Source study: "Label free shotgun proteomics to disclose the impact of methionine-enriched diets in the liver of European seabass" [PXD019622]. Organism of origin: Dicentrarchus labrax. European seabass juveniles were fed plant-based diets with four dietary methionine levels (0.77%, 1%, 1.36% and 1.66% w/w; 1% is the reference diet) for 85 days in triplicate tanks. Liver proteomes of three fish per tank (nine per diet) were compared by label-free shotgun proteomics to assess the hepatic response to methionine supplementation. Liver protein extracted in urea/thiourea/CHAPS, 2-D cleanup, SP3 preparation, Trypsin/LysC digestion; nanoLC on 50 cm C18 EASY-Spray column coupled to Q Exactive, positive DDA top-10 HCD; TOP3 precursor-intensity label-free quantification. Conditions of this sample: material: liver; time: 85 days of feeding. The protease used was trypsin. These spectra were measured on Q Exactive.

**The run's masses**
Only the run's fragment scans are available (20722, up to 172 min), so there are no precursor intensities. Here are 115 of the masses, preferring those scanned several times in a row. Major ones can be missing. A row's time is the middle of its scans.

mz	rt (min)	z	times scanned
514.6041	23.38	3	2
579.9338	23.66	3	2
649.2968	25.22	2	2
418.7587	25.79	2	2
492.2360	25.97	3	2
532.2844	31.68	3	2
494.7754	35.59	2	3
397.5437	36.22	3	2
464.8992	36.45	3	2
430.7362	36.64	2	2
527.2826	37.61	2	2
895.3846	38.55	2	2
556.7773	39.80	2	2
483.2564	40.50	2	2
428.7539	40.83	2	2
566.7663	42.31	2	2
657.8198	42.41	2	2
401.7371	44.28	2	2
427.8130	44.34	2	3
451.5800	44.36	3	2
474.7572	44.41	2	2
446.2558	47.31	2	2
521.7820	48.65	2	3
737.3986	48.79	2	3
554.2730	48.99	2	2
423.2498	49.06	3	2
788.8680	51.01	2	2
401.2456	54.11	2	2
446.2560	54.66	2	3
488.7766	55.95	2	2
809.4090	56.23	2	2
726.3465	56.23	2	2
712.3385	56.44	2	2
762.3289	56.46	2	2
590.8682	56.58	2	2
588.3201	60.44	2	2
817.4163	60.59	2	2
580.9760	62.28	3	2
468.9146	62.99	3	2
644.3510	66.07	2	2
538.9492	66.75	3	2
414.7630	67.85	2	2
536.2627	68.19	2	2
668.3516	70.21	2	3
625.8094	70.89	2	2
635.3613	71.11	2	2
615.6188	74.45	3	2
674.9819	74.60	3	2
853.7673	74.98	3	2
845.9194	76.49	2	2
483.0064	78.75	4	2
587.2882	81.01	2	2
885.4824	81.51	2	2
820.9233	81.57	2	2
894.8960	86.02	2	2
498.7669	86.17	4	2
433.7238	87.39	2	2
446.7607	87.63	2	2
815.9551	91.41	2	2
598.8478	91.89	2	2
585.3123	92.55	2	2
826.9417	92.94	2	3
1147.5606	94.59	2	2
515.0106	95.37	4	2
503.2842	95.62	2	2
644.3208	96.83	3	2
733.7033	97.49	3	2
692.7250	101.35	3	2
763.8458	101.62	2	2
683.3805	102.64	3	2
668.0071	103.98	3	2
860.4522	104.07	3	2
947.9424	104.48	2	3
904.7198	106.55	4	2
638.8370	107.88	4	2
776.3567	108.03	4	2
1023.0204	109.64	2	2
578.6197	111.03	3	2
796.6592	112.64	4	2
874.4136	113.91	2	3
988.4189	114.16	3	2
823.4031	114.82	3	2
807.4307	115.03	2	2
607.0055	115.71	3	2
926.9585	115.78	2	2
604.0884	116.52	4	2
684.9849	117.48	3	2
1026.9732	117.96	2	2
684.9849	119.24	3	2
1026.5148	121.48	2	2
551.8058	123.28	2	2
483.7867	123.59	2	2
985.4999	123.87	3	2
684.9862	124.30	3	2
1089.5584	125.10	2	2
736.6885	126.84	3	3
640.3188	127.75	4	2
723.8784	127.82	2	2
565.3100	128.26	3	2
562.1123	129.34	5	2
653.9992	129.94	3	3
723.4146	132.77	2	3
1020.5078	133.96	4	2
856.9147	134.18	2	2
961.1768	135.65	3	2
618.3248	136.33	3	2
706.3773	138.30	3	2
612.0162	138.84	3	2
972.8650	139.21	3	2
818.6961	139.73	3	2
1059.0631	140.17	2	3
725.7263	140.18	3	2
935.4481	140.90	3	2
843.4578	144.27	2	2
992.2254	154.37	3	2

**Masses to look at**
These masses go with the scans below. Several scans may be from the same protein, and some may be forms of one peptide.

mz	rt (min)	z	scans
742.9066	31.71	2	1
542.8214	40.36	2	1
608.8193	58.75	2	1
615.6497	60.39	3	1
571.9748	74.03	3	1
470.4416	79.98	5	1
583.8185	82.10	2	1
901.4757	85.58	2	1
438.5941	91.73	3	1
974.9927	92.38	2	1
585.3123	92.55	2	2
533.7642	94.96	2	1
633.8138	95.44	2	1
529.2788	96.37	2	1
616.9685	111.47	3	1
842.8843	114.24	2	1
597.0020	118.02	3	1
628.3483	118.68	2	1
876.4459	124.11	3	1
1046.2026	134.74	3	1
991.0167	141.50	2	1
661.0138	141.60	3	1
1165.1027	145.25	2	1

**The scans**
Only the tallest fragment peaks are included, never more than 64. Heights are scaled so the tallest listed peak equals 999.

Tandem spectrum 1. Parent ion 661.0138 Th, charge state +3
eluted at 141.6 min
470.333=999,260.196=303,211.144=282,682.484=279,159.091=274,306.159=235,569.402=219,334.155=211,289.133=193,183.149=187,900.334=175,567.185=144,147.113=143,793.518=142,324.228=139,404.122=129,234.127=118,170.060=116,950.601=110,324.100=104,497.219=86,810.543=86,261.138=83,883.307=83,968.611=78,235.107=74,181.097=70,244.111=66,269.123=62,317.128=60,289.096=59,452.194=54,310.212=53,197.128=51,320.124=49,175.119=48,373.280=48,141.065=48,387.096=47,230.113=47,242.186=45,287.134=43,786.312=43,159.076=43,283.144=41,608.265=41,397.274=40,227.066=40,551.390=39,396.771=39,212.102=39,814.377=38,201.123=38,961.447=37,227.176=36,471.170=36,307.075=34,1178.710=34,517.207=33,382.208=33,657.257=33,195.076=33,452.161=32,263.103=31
Suggested sequence: WFYC[+57.0215]QDLGTQLVPIIK (99%)
Peaks accounted for: internal GT-H2O at 141.065, y1 at 147.113, internal GT at 159.076, immonium W at 159.091, internal PI-CO at 183.149, internal VP at 197.128, internal PI at 211.144, internal TQ-H2O at 212.102, internal II at 227.176, internal TQ at 230.113, y2-H2O at 242.186, y2 at 260.196, internal GTQ-H2O at 269.123, internal GTQ at 287.134, internal C[+57.0215]Q at 289.096, a2 at 306.159, internal LVP at 310.212, internal YC[+57.0215] at 324.100, internal PII at 324.228, b2 at 334.155, y3 at 373.280, internal C[+57.0215]QD at 404.122, internal YC[+57.0215]Q at 452.161, y4 at 470.333, internal FYC[+57.0215] at 471.170, b3 at 497.219, internal C[+57.0215]QDL at 517.207, internal YC[+57.0215]QD at 567.185, y5 at 569.402, y6 at 682.484, y7-NH3 at 793.518, y7 at 810.543, b6-NH3 at 883.307, b6 at 900.334, y9-H2O at 950.601, y9 at 968.611, y11-H2O at 1178.710

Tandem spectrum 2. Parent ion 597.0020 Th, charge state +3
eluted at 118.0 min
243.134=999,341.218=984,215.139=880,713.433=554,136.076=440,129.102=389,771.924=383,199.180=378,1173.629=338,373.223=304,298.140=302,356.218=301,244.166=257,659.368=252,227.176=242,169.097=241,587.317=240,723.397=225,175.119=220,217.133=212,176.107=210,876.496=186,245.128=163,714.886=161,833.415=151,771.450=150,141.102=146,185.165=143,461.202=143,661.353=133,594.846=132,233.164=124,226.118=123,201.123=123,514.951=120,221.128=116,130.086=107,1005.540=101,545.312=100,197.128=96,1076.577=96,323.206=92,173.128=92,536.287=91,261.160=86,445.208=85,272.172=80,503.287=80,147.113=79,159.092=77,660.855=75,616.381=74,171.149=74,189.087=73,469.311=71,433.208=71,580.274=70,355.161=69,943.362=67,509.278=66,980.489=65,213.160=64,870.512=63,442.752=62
Suggested sequence: IELIFPAEYPFKPPK (99%)
Peaks accounted for: y1-H2O at 129.102, y1-NH3 at 130.086, immonium Y at 136.076, internal PA-CO at 141.102, y1 at 147.113, internal PA at 169.097, internal LI-CO at 199.180, a2 at 215.139, internal FP-CO at 217.133, internal LI at 227.176, internal IF-CO at 233.164, b2 at 243.134, y2 at 244.166, internal FP at 245.128, internal IF at 261.160, internal PAE at 298.140, y3-H2O at 323.206, y3 at 341.218, b3 at 356.218, internal PFK at 373.223, internal FPAE at 445.208, internal PAEY at 461.202, b4 at 469.311, internal ELIF at 503.287, internal YPFK at 536.287, y10(2+) at 587.317, b5 at 616.381, y11(2+) at 660.855, b6 at 713.433, y7 at 876.496, y8 at 1005.540, b9 at 1076.577, b10 at 1173.629

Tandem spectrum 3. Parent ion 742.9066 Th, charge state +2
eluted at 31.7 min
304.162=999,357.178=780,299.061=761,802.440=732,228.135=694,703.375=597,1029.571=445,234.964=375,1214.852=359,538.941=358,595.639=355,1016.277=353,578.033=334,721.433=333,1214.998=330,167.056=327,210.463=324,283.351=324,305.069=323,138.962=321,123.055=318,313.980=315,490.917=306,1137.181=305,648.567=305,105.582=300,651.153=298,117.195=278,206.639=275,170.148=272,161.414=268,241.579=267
Suggested sequence: VQEVQVVGVKDER (99%)
Peaks accounted for: b2 at 228.135, y2 at 304.162, b3 at 357.178, y6 at 703.375, y7 at 802.440, y9 at 1029.571

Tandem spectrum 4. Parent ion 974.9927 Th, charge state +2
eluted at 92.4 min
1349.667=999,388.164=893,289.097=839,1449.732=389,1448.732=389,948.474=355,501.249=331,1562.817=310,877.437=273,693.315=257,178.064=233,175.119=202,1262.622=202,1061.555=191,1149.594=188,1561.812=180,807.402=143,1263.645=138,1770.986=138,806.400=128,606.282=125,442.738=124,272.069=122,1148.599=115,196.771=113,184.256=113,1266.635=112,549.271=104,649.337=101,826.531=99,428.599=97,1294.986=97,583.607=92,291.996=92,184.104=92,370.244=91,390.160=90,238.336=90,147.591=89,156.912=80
Suggested sequence: C[+57.0215]QVLVSNSLAALSGSSAER (99%)
Peaks accounted for: y1 at 175.119, b2-NH3 at 272.069, b2 at 289.097, b3 at 388.164, b4 at 501.249, y6 at 606.282, y7 at 693.315, y8 at 806.400, y9 at 877.437, y10 at 948.474, y11 at 1061.555, y12 at 1148.599, y13 at 1262.622, y14 at 1349.667, y15 at 1448.732, y15 13C at 1449.732, y16 at 1561.812, y16 13C at 1562.817

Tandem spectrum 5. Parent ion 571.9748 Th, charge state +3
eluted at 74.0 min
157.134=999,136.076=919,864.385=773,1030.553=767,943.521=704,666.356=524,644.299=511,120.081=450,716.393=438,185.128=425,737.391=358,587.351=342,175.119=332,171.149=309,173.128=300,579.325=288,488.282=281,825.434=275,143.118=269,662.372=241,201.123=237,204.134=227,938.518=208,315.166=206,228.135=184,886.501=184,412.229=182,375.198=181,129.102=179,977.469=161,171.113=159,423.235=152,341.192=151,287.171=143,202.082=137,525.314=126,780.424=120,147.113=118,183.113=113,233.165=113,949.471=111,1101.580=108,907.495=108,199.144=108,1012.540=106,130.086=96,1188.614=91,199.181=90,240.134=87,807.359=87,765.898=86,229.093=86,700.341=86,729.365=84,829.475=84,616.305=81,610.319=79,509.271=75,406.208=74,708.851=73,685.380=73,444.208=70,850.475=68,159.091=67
Suggested sequence: ALLNNSYLYHLAHGK (99%)
Peaks accounted for: y1-H2O at 129.102, y1-NH3 at 130.086, immonium Y at 136.076, y1 at 147.113, a2 at 157.134, b2 at 185.128, y2 at 204.134, y3 at 341.192, y4 at 412.229, b5-NH3 at 509.271, y5 at 525.314, y6 at 662.372, y12-NH3(2+) at 700.341, y12(2+) at 708.851, y7 at 825.434, y8 at 938.518, y9 at 1101.580, y10 at 1188.614

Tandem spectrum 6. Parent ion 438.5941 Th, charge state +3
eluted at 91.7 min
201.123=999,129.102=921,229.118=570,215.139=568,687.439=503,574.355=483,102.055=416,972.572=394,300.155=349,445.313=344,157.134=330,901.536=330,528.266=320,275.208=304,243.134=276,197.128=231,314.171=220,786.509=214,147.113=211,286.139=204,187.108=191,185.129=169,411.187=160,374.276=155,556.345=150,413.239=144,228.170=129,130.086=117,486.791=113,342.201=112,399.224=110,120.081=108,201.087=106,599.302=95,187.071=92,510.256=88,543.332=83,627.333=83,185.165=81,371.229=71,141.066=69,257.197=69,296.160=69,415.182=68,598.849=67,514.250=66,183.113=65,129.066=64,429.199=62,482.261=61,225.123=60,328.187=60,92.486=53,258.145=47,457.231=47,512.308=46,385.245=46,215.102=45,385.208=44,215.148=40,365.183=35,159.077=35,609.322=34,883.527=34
Suggested sequence: EGLEGLVLKDLK (90%)
Peaks accounted for: a1 at 102.055, y1-H2O at 129.102, y1-NH3 at 130.086, y1 at 147.113, a2 at 159.077, b2 at 187.071, b3 at 300.155, b4-H2O at 411.187, b4 at 429.199, b6 at 599.302

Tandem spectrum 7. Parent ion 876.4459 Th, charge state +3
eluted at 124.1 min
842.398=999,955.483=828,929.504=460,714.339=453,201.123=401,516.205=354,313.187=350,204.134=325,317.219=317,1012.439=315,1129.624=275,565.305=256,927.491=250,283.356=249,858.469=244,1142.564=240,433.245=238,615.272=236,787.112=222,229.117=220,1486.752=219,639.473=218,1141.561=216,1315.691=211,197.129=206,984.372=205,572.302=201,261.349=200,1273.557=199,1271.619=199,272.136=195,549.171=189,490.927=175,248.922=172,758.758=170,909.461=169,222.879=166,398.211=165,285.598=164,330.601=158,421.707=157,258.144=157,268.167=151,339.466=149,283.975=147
Suggested sequence: DREDVVQIWNGNASLANEANILGK selected as M+1 (85%); DREDVVQIWN[+0.9840]GNASLANEANILGK (10%)
Either deamidation, or the instrument picked a heavier isotope.
Peaks accounted for (first sequence): internal SL at 201.123, y2 at 204.134, b2 at 272.136, y3 at 317.219, b7(2+) at 421.707, b4 at 516.205, b5 at 615.272, b6 at 714.339, b7 at 842.398, y8 at 858.469, a8 at 927.491, y9 at 929.504, b8 at 955.483, y11 at 1129.624, b9 at 1141.561, b9 13C at 1142.564

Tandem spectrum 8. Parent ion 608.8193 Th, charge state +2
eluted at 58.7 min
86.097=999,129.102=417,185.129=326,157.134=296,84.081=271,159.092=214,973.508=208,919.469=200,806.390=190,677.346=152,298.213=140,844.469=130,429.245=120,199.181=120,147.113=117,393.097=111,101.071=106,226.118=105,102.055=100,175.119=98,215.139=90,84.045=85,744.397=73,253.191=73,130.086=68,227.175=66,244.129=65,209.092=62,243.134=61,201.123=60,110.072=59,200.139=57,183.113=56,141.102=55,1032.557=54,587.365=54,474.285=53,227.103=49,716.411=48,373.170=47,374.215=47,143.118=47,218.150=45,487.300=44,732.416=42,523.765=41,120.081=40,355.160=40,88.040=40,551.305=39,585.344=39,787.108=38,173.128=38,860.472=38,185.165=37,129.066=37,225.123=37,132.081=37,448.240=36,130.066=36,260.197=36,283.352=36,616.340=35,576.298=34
Suggested sequence: DKEQELLWR (99%)
Peaks accounted for: immonium E-H2O at 84.045, immonium K-NH3 at 84.081, immonium L/I at 86.097, a1 at 88.040, immonium Q at 101.071, immonium E at 102.055, immonium W at 159.092, y1 at 175.119, b2-H2O at 226.118, b2-NH3 at 227.103, b2 at 244.129, b3-H2O at 355.160, b3 at 373.170, y3 at 474.285, y8(2+) at 551.305, y4 at 587.365, y5 at 716.411, y6 at 844.469, y7 at 973.508
Another precursor seems to contribute: LALLETQTEAK, charge 2, m/z 608.84; its peaks: y1 at 147.113, b2 at 185.129, y2 at 218.150, b3 at 298.213, y4 at 448.240, y5 at 576.298, y6 at 677.346, y7 at 806.390, y8 at 919.469, y9 at 1032.557

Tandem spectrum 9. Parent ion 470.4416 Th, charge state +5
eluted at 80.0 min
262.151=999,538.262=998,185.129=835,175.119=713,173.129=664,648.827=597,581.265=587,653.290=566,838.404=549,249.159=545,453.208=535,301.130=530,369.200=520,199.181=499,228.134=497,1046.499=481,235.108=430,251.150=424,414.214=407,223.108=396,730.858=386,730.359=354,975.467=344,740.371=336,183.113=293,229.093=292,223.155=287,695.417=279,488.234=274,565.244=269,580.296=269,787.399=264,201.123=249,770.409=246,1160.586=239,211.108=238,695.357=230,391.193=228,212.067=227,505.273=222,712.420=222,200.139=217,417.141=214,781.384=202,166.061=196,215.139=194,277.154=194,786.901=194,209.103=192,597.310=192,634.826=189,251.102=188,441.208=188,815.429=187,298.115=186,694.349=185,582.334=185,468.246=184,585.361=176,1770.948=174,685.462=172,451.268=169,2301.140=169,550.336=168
Relative to scan 5, this peptide measures about 634.27 Da heavier. Shared peaks include that scan's b2. Shifted by that mass: scan 5's y1 to 781.384 (y6 here), y2 to 838.404 (y7 here), y3 to 975.467 (y8 here), y4 to 1046.499 (y9 here).
Suggested sequence: ALLNNSYLYHLAHGKDFESR (99%)
Peaks accounted for: y1 at 175.119, b2 at 185.129, y2 at 262.151, y3 at 391.193, internal LYH at 414.214, y8(2+) at 488.234, y4 at 538.262, y10(2+) at 580.296, y11(2+) at 648.827, y5 at 653.290, y12(2+) at 730.359, y12(2+) 13C at 730.858, y6 at 781.384, y13(2+) at 786.901, y13(2+) 13C at 787.399, y7 at 838.404, y8 at 975.467, y9 at 1046.499

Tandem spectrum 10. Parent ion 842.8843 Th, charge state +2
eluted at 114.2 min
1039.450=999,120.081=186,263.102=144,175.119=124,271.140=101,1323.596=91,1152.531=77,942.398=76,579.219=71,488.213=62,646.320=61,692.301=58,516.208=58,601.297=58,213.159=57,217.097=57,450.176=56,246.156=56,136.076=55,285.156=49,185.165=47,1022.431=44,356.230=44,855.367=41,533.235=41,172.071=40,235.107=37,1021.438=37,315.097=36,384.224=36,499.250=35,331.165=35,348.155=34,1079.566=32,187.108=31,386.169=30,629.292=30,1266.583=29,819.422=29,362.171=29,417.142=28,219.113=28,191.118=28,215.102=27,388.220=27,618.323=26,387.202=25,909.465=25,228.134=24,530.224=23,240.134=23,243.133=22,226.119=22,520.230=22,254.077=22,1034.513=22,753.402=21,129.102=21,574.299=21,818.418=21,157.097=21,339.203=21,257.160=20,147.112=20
Suggested sequence: none found

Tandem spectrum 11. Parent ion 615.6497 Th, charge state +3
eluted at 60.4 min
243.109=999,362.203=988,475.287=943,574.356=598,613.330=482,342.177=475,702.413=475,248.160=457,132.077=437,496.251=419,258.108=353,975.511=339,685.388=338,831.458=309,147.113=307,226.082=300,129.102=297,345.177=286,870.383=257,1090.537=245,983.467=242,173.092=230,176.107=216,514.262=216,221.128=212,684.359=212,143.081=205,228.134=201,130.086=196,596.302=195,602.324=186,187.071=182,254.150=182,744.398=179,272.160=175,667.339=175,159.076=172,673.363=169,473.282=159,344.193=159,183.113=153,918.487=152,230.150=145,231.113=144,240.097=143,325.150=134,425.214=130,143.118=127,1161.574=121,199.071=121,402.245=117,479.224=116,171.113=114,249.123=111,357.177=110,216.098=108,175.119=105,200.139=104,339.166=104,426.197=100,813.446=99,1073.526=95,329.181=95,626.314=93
Suggested sequence: NQVTAVAADGSEQVINTK (99%)
Peaks accounted for: y1-H2O at 129.102, y1-NH3 at 130.086, internal AA at 143.081, internal AV-CO at 143.118, y1 at 147.113, internal AD-CO at 159.076, internal AV at 171.113, y3-NH3(2+) at 173.092, internal AD at 187.071, internal QV-CO at 200.139, internal NT at 216.098, b2-NH3 at 226.082, internal QV at 228.134, y2-H2O at 230.150, internal EQ-H2O at 240.097, b2 at 243.109, y2 at 248.160, internal VTA-H2O at 254.150, internal EQ at 258.108, internal VTA at 272.160, b3-NH3 at 325.150, internal QVT at 329.181, internal EQV-H2O at 339.166, b3 at 342.177, y3-H2O at 344.193, y3-NH3 at 345.177, internal EQV at 357.177, y3 at 362.203, b4-H2O at 425.214, b4-NH3 at 426.197, y4 at 475.287, b5-H2O at 496.251, b5 at 514.262, y5 at 574.356, b6-NH3 at 596.302, b6 at 613.330, b7-NH3 at 667.339, y6-NH3 at 685.388, y6 at 702.413, y7-H2O at 813.446, y7 at 831.458, y8 at 918.487, y9 at 975.511, y10 at 1090.537, y11 at 1161.574

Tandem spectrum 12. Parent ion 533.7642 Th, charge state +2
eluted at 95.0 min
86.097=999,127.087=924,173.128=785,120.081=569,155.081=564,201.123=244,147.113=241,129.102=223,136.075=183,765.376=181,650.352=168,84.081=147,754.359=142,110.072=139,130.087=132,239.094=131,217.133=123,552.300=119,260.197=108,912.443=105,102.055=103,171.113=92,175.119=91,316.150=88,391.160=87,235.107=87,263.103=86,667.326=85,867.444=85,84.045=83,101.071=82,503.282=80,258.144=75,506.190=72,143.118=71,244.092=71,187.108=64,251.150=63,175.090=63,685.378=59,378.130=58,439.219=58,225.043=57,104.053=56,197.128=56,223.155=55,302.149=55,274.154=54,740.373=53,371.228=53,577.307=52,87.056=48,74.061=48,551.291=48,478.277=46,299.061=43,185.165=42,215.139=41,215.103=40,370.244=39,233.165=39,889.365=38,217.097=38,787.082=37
Suggested sequence: GPFDFDQIK (99%)
Peaks accounted for: immonium Q-NH3 at 84.045, immonium K-NH3 at 84.081, immonium L/I at 86.097, immonium Q at 101.071, immonium F at 120.081, a2 at 127.087, y1-H2O at 129.102, y1-NH3 at 130.087, y1 at 147.113, b2 at 155.081, internal FD-CO at 235.107, internal DQ at 244.092, y2 at 260.197, internal FD at 263.103, a3 at 274.154, b3 at 302.149, y3-H2O at 370.244, y3-NH3 at 371.228, internal DFD at 378.130, internal FDQ at 391.160, y4 at 503.282, internal DFDQ at 506.190, y5 at 650.352, y6 at 765.376, y7 at 912.443

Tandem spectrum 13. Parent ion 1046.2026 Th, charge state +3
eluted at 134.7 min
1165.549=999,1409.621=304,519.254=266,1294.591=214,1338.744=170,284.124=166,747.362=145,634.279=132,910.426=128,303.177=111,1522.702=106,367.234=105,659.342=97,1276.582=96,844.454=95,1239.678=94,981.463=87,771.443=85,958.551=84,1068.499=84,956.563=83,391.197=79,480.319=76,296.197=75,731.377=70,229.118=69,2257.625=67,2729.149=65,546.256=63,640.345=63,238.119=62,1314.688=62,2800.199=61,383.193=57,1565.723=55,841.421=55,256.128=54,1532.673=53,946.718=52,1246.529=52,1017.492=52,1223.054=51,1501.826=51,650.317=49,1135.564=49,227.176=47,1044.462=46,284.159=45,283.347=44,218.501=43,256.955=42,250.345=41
Suggested sequence: VALTLC[+57.0215]LGKPADVYLIDEPSAYLDSEQR (99%)
Peaks accounted for: internal LI at 227.176, internal ID at 229.118, internal PSA-H2O at 238.119, internal PSA at 256.128, internal PAD at 284.124, y2 at 303.177, b4-H2O at 367.234, internal PADV at 383.193, b5-H2O at 480.319, y4 at 519.254, internal PADVY at 546.256, y5 at 634.279, b6-H2O at 640.345, internal PADVYL at 659.342, y6 at 747.362, b7 at 771.443, y7 at 910.426, b9 at 956.563, y8 at 981.463, y9 at 1068.499, y10 at 1165.549, b12 at 1239.678, y11-H2O at 1276.582, y11 at 1294.591, b13 at 1338.744, y12 at 1409.621, y13 at 1522.702

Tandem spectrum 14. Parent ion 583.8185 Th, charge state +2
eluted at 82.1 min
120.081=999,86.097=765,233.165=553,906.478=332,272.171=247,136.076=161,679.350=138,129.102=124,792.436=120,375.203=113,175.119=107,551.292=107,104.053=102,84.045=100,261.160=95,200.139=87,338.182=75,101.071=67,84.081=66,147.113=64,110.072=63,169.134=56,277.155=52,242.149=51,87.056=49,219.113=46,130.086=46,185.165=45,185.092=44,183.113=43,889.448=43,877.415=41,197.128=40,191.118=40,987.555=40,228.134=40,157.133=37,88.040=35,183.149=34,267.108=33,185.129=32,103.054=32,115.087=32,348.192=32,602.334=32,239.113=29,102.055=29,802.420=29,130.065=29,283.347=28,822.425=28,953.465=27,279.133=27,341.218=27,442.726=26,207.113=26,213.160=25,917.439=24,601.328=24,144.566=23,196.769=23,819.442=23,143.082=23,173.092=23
Suggested sequence: FINLQNVYR (99%)
Peaks accounted for: immonium Q-NH3 at 84.045, immonium L/I at 86.097, immonium N at 87.056, immonium Q at 101.071, immonium F at 120.081, immonium Y at 136.076, y1 at 175.119, internal IN-CO at 200.139, internal IN at 228.134, a2 at 233.165, internal LQ at 242.149, b2 at 261.160, y2 at 338.182, internal INL at 341.218, b3 at 375.203, y4 at 551.292, y5 at 679.350, y6 at 792.436, y7-NH3 at 889.448, y7 at 906.478

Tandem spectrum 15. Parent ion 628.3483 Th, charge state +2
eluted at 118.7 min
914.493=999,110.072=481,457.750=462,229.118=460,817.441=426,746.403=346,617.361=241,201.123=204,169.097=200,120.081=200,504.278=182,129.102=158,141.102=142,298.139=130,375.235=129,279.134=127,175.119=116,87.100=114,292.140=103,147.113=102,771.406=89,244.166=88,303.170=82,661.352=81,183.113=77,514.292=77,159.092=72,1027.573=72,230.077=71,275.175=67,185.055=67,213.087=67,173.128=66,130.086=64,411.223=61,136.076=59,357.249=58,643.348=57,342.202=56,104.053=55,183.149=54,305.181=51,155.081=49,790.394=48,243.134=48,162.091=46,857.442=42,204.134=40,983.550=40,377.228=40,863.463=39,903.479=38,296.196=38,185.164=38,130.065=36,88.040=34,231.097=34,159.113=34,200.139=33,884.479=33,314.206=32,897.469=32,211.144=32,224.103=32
Suggested sequence: LDLPAELESLR (99%)
Peaks accounted for: immonium D at 88.040, internal PA-CO at 141.102, internal PA at 169.097, y1 at 175.119, internal LP-CO at 183.149, a2 at 201.123, internal LP at 211.144, b2 at 229.118, internal EL at 243.134, internal PAE at 298.139, a3 at 314.206, b3 at 342.202, y3 at 375.235, internal LPAE at 411.223, y8(2+) at 457.750, y4 at 504.278, y9(2+) at 514.292, y5 at 617.361, y6 at 746.403, y7 at 817.441, y8-NH3 at 897.469, y8 at 914.493, y9 at 1027.573

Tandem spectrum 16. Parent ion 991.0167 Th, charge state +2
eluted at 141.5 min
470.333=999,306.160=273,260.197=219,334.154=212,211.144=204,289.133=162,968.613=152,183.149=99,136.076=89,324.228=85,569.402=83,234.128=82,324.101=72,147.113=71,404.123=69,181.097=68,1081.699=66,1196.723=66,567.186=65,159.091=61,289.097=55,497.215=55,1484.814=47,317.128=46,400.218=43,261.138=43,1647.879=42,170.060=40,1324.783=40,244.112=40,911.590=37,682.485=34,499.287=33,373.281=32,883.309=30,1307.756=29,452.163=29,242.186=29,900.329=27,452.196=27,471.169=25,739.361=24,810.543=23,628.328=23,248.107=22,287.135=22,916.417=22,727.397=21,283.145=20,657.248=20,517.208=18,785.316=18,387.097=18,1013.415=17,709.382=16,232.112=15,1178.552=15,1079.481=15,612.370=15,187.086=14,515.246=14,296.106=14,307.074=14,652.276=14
Same neutral mass as scan 1, in a different charge state and at about the same time. Recurring here: scan 1's y1, y2, y3, y4, y5, y6, y7 and y9.
Suggested sequence: WFYC[+57.0215]QDLGTQLVPIIK (99%)
Peaks accounted for: immonium Y at 136.076, y1 at 147.113, immonium W at 159.091, internal PI-CO at 183.149, internal PI at 211.144, y2-H2O at 242.186, y2 at 260.197, internal GTQ at 287.135, internal C[+57.0215]Q at 289.097, internal YC[+57.0215]-CO at 296.106, a2 at 306.160, internal YC[+57.0215] at 324.101, internal PII at 324.228, b2 at 334.154, y3 at 373.281, internal LGTQ at 400.218, internal C[+57.0215]QD at 404.123, y4 at 470.333, internal FYC[+57.0215] at 471.169, b3 at 497.215, internal C[+57.0215]QDL at 517.208, internal YC[+57.0215]QD at 567.186, y5 at 569.402, b4 at 657.248, y6 at 682.485, y7 at 810.543, b6-NH3 at 883.309, b6 at 900.329, y8 at 911.590, y9 at 968.613, b7 at 1013.415, y10 at 1081.699, y11 at 1196.723, y12-NH3 at 1307.756, y12 at 1324.783, y13 at 1484.814, y14 at 1647.879

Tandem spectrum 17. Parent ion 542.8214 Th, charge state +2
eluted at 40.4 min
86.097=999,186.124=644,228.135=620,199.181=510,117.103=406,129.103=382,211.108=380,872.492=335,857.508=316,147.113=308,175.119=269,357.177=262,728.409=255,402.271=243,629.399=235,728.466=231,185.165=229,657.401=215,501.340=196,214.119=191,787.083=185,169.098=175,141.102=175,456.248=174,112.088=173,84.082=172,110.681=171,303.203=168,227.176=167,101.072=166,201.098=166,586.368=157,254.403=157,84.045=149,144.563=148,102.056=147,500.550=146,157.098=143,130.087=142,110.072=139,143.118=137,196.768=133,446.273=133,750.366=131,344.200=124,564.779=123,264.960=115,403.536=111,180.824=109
Compared with scan 3, this peptide measures about 400.17 Da lighter. Shared peaks include that scan's b2 and b3. Moved by the same mass: scan 3's y6 to 303.203 (y3 here), y7 to 402.271 (y4 here), y9 to 629.399 (y6 here).
Suggested sequence: VQEVQVVGVK (99%)
Peaks accounted for: immonium E-H2O at 84.045, immonium K-NH3 at 84.082, immonium Q at 101.072, immonium E at 102.056, y1-H2O at 129.103, y1-NH3 at 130.087, y1 at 147.113, b2-NH3 at 211.108, b2 at 228.135, y3 at 303.203, b3 at 357.177, y4 at 402.271, b4 at 456.248, y5 at 501.340, y6 at 629.399, y7 at 728.466, y8 at 857.508

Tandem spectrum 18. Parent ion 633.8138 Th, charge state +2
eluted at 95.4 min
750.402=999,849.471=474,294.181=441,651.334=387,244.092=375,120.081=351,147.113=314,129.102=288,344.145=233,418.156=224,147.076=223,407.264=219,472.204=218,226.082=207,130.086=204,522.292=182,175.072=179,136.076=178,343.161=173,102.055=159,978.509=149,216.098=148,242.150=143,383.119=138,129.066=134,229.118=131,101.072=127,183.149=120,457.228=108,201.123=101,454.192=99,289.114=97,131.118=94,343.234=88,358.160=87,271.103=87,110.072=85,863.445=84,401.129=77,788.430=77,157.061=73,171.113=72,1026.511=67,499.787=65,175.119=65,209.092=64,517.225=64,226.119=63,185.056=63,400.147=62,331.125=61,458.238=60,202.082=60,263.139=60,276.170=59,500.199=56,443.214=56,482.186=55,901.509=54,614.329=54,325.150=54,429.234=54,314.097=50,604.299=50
Suggested sequence: SSNEVVEDLFK (99%)
Peaks accounted for: immonium E at 102.055, immonium F at 120.081, y1-H2O at 129.102, y1-NH3 at 130.086, a2 at 147.076, y1 at 147.113, b2-H2O at 157.061, b2 at 175.072, internal EV-CO at 201.123, internal SN at 202.082, internal NE-CO at 216.098, internal NE-H2O at 226.082, internal EV at 229.118, internal NE at 244.092, b3-H2O at 271.103, y2-H2O at 276.170, b3 at 289.114, y2 at 294.181, internal NEV-H2O at 325.150, internal SNE at 331.125, internal NEV at 343.161, internal VED at 344.145, internal EDL at 358.160, b4-H2O at 400.147, b4-NH3 at 401.129, y3 at 407.264, b4 at 418.156, internal VVED at 443.214, internal EVVE at 457.228, b5-NH3 at 500.199, b5 at 517.225, y4 at 522.292, y5 at 651.334, y6 at 750.402, y7 at 849.471, y8 at 978.509

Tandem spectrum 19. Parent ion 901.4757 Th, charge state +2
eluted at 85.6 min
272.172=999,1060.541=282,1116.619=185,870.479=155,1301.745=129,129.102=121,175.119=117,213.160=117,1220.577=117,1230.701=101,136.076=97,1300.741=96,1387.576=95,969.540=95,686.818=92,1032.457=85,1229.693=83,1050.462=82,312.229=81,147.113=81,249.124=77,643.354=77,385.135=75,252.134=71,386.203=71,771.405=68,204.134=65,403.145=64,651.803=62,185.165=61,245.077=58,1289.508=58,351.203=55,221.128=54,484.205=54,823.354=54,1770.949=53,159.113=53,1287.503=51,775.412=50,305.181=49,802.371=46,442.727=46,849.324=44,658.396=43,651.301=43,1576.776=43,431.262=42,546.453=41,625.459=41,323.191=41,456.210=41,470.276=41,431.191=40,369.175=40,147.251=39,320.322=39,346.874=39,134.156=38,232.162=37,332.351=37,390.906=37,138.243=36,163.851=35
Suggested sequence: DEGTVALFVVQNPERK (99%)
Peaks accounted for: y1-H2O at 129.102, y1 at 147.113, b2 at 245.077, b4-H2O at 385.135, b4 at 403.145, internal VALF at 431.262, b5-H2O at 484.205, y5 at 643.354, y6 at 771.405, y7 at 870.479, y8 at 969.540, y9 at 1116.619, y10 at 1229.693, y10 13C at 1230.701, y11 at 1300.741, y11 13C at 1301.745

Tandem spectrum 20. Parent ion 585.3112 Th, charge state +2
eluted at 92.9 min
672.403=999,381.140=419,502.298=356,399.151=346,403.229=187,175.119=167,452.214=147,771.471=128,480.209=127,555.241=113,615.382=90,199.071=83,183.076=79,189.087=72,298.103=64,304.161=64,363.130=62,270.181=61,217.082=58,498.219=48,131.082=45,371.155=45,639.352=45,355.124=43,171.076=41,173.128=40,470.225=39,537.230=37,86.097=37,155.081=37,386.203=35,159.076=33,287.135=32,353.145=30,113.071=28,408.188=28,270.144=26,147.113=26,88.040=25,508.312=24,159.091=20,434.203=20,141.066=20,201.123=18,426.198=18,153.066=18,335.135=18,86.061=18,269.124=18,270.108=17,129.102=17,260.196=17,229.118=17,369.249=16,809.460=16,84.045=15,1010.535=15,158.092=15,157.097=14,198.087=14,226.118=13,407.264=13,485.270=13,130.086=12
Suggested sequence: [-17.0265]-QADTVGLVVER (99%)
Peaks accounted for: a1 at 84.045, immonium L/I at 86.097, immonium D at 88.040, internal VG-CO at 129.102, a2 at 155.081, internal VG at 157.097, y1-NH3 at 158.092, internal TV-CO at 173.128, y1 at 175.119, b2 at 183.076, internal DT-CO at 189.087, internal DT-H2O at 199.071, internal TV at 201.123, internal DT at 217.082, internal VE at 229.118, a3 at 270.108, internal VGL at 270.181, y2-NH3 at 287.135, b3 at 298.103, y2 at 304.161, internal VGLV at 369.249, a4 at 371.155, b4-H2O at 381.140, y3-NH3 at 386.203, b4 at 399.151, y3 at 403.229, a5 at 470.225, b5-H2O at 480.209, y4-NH3 at 485.270, b5 at 498.219, y4 at 502.298, b6-H2O at 537.230, b6 at 555.241, y5 at 615.382, y6 at 672.403, y7 at 771.471

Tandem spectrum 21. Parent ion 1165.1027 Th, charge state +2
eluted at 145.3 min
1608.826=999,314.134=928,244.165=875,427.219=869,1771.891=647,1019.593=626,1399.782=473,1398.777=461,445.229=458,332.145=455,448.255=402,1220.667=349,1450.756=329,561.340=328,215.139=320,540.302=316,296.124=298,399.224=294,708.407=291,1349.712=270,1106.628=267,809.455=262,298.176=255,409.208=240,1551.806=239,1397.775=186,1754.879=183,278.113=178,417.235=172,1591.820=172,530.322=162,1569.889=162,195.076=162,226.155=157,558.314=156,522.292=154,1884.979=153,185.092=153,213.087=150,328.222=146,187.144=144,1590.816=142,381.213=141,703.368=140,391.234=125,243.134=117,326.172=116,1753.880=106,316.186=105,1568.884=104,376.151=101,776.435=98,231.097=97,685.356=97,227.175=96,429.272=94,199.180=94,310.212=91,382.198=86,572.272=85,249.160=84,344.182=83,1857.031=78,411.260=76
Suggested sequence: ETTLLYGTTENSPLTFLGFPK (99%)
Peaks accounted for: internal SP at 185.092, internal TL-CO at 187.144, internal LL-CO at 199.180, b2-H2O at 213.087, internal TL at 215.139, y2-H2O at 226.155, internal LL at 227.175, b2 at 231.097, y2 at 244.165, internal SPL at 298.176, internal TLL-H2O at 310.212, b3-H2O at 314.134, internal TTL at 316.186, internal TLL at 328.222, b3 at 332.145, y3 at 391.234, internal SPLT at 399.224, a4 at 417.235, b4-H2O at 427.219, internal TTLL at 429.272, b4 at 445.229, y4 at 448.255, a5 at 530.322, b5-H2O at 540.302, b5 at 558.314, y5 at 561.340, b6-H2O at 703.368, y6 at 708.407, y7 at 809.455, y9 at 1019.593, y10 at 1106.628, y11 at 1220.667, y12 at 1349.712, y13 at 1450.756, y14 at 1551.806, y15-H2O at 1590.816, y15-H2O 13C at 1591.820, y15 at 1608.826, y16-H2O at 1753.880, y16-NH3 at 1754.879, y16 at 1771.891, y17 at 1884.979

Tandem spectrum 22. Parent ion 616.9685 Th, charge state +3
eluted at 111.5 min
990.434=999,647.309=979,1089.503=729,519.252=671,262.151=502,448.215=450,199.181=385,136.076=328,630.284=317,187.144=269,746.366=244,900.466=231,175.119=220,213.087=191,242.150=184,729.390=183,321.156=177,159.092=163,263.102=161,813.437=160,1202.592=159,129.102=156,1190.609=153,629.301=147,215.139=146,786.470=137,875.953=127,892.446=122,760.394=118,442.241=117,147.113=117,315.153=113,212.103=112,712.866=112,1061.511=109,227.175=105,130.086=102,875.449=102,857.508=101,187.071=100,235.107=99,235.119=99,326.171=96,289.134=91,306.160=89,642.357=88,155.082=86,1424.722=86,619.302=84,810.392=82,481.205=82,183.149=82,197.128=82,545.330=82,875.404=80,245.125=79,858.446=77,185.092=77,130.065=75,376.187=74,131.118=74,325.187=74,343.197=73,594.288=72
Suggested sequence: [-17.0265]-QPGMLHVEDVIQAGESR (99%)
Peaks accounted for: internal PG at 155.082, y1 at 175.119, internal GE at 187.071, internal IQ at 242.150, y2-NH3 at 245.125, y2 at 262.151, y4 at 448.215, internal HVED at 481.205, y5 at 519.252, y6-H2O at 629.301, y6-NH3 at 630.284, b7 at 746.366, y7 at 760.394, b8 at 875.404, b9 at 990.434, a10 at 1061.511, b10 at 1089.503, b11 at 1202.592

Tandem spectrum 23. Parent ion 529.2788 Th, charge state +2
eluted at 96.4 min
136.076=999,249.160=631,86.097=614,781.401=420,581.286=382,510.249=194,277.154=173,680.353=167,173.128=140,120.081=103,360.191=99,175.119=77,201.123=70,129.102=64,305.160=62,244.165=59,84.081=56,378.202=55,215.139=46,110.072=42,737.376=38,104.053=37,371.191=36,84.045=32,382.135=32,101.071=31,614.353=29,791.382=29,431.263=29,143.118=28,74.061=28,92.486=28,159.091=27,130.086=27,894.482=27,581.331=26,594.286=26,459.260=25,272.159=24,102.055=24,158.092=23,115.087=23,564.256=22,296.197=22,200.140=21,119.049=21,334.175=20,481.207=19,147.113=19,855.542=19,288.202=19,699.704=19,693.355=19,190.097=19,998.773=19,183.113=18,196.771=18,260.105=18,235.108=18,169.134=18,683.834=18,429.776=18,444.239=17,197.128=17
Suggested sequence: YLTVAGMFR (99%)
Peaks accounted for: immonium T at 74.061, immonium L/I at 86.097, immonium M at 104.053, immonium F at 120.081, immonium Y at 136.076, y1-NH3 at 158.092, internal TV-CO at 173.128, y1 at 175.119, internal TV-H2O at 183.113, internal LT-H2O at 197.128, internal TV at 201.123, internal LT at 215.139, a2 at 249.160, internal AGM at 260.105, internal TVA at 272.159, b2 at 277.154, y2-NH3 at 305.160, b3-H2O at 360.191, b3 at 378.202, b4-H2O at 459.260, y4 at 510.249, y5-NH3 at 564.256, y5 at 581.286, y6 at 680.353, y7 at 781.401, y8 at 894.482
Another precursor seems to contribute: EDHVLVYIQELPK, charge 3, m/z 528.29; its peaks: y1 at 147.113, y2 at 244.165, b3 at 382.135, b4 at 481.207, b5 at 594.286, y5 at 614.353, b6 at 693.355

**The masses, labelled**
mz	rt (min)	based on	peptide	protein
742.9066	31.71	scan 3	VQEVQVVGVKDER	Medium-chain acyl-CoA ligase ACSF2, mitochondrial (A0A8C4HW17)
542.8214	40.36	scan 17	VQEVQVVGVK	Medium-chain acyl-CoA ligase ACSF2, mitochondrial (A0A8C4HW17)
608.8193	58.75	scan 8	DKEQELLWR	Alpha-mannosidase (A0A8C4GJ94)
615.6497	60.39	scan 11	NQVTAVAADGSEQVINTK	dldh
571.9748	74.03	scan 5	ALLNNSYLYHLAHGK	dldh
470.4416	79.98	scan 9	ALLNNSYLYHLAHGKDFESR	dldh
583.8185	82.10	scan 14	FINLQNVYR	nae1
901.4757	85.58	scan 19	DEGTVALFVVQNPERK	HAAO
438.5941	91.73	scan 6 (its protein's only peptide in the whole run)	EGLEGLVLKDLK	lig3 (rests on one peptide)
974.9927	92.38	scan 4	C[+57.0215]QVLVSNSLAALSGSSAER	Alpha-mannosidase (A0A8C4GJ94)
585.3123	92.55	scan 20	[-17.0265]-QADTVGLVVER	HAAO
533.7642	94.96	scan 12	GPFDFDQIK	wdr44
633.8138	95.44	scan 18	SSNEVVEDLFK	NSFL1C
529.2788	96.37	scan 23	YLTVAGMFR	TUB
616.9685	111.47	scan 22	[-17.0265]-QPGMLHVEDVIQAGESR	Medium-chain acyl-CoA ligase ACSF2, mitochondrial (A0A8C4HW17)
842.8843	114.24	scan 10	unknown	-
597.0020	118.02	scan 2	IELIFPAEYPFKPPK	E2 ubiquitin-conjugating enzyme (A0A8C4E804)
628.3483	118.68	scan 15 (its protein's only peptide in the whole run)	LDLPAELESLR	Ethanolamine kinase (A0A8P4K323) (rests on one peptide)
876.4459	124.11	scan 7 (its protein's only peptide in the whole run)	DREDVVQIWNGNASLANEANILGK selected as M+1	EIF4E3 (rests on one peptide)
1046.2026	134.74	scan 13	VALTLC[+57.0215]LGKPADVYLIDEPSAYLDSEQR	abce1
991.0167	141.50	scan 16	WFYC[+57.0215]QDLGTQLVPIIK	HAAO
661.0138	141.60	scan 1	WFYC[+57.0215]QDLGTQLVPIIK	HAAO
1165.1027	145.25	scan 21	ETTLLYGTTENSPLTFLGFPK	Medium-chain acyl-CoA ligase ACSF2, mitochondrial (A0A8C4HW17)

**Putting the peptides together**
- Scans 1, 16, 19 and 20: 3 peptides of 3-hydroxyanthranilate 3,4-dioxygenase (HAAO, A0A8C4GEC1). These scans cover residues 99-109, 134-149 and 270-285 of its 287 residues.
- Scans 3, 17, 21 and 22: 4 peptides of Medium-chain acyl-CoA ligase ACSF2, mitochondrial (LOC127356503, A0A8C4HW17). These scans cover residues 215-231, 392-412 and 524-536 of its 604 residues.
- Scans 4 and 8: 2 peptides of Alpha-mannosidase (A0A8C4GJ94). These scans cover residues 224-232 and 464-482 of its 997 residues.
- Scans 5, 9 and 11: 3 peptides of Dihydrolipoyl dehydrogenase (dldh, A0A8P4GCD7). These scans cover residues 89-108 and 159-176 of its 508 residues.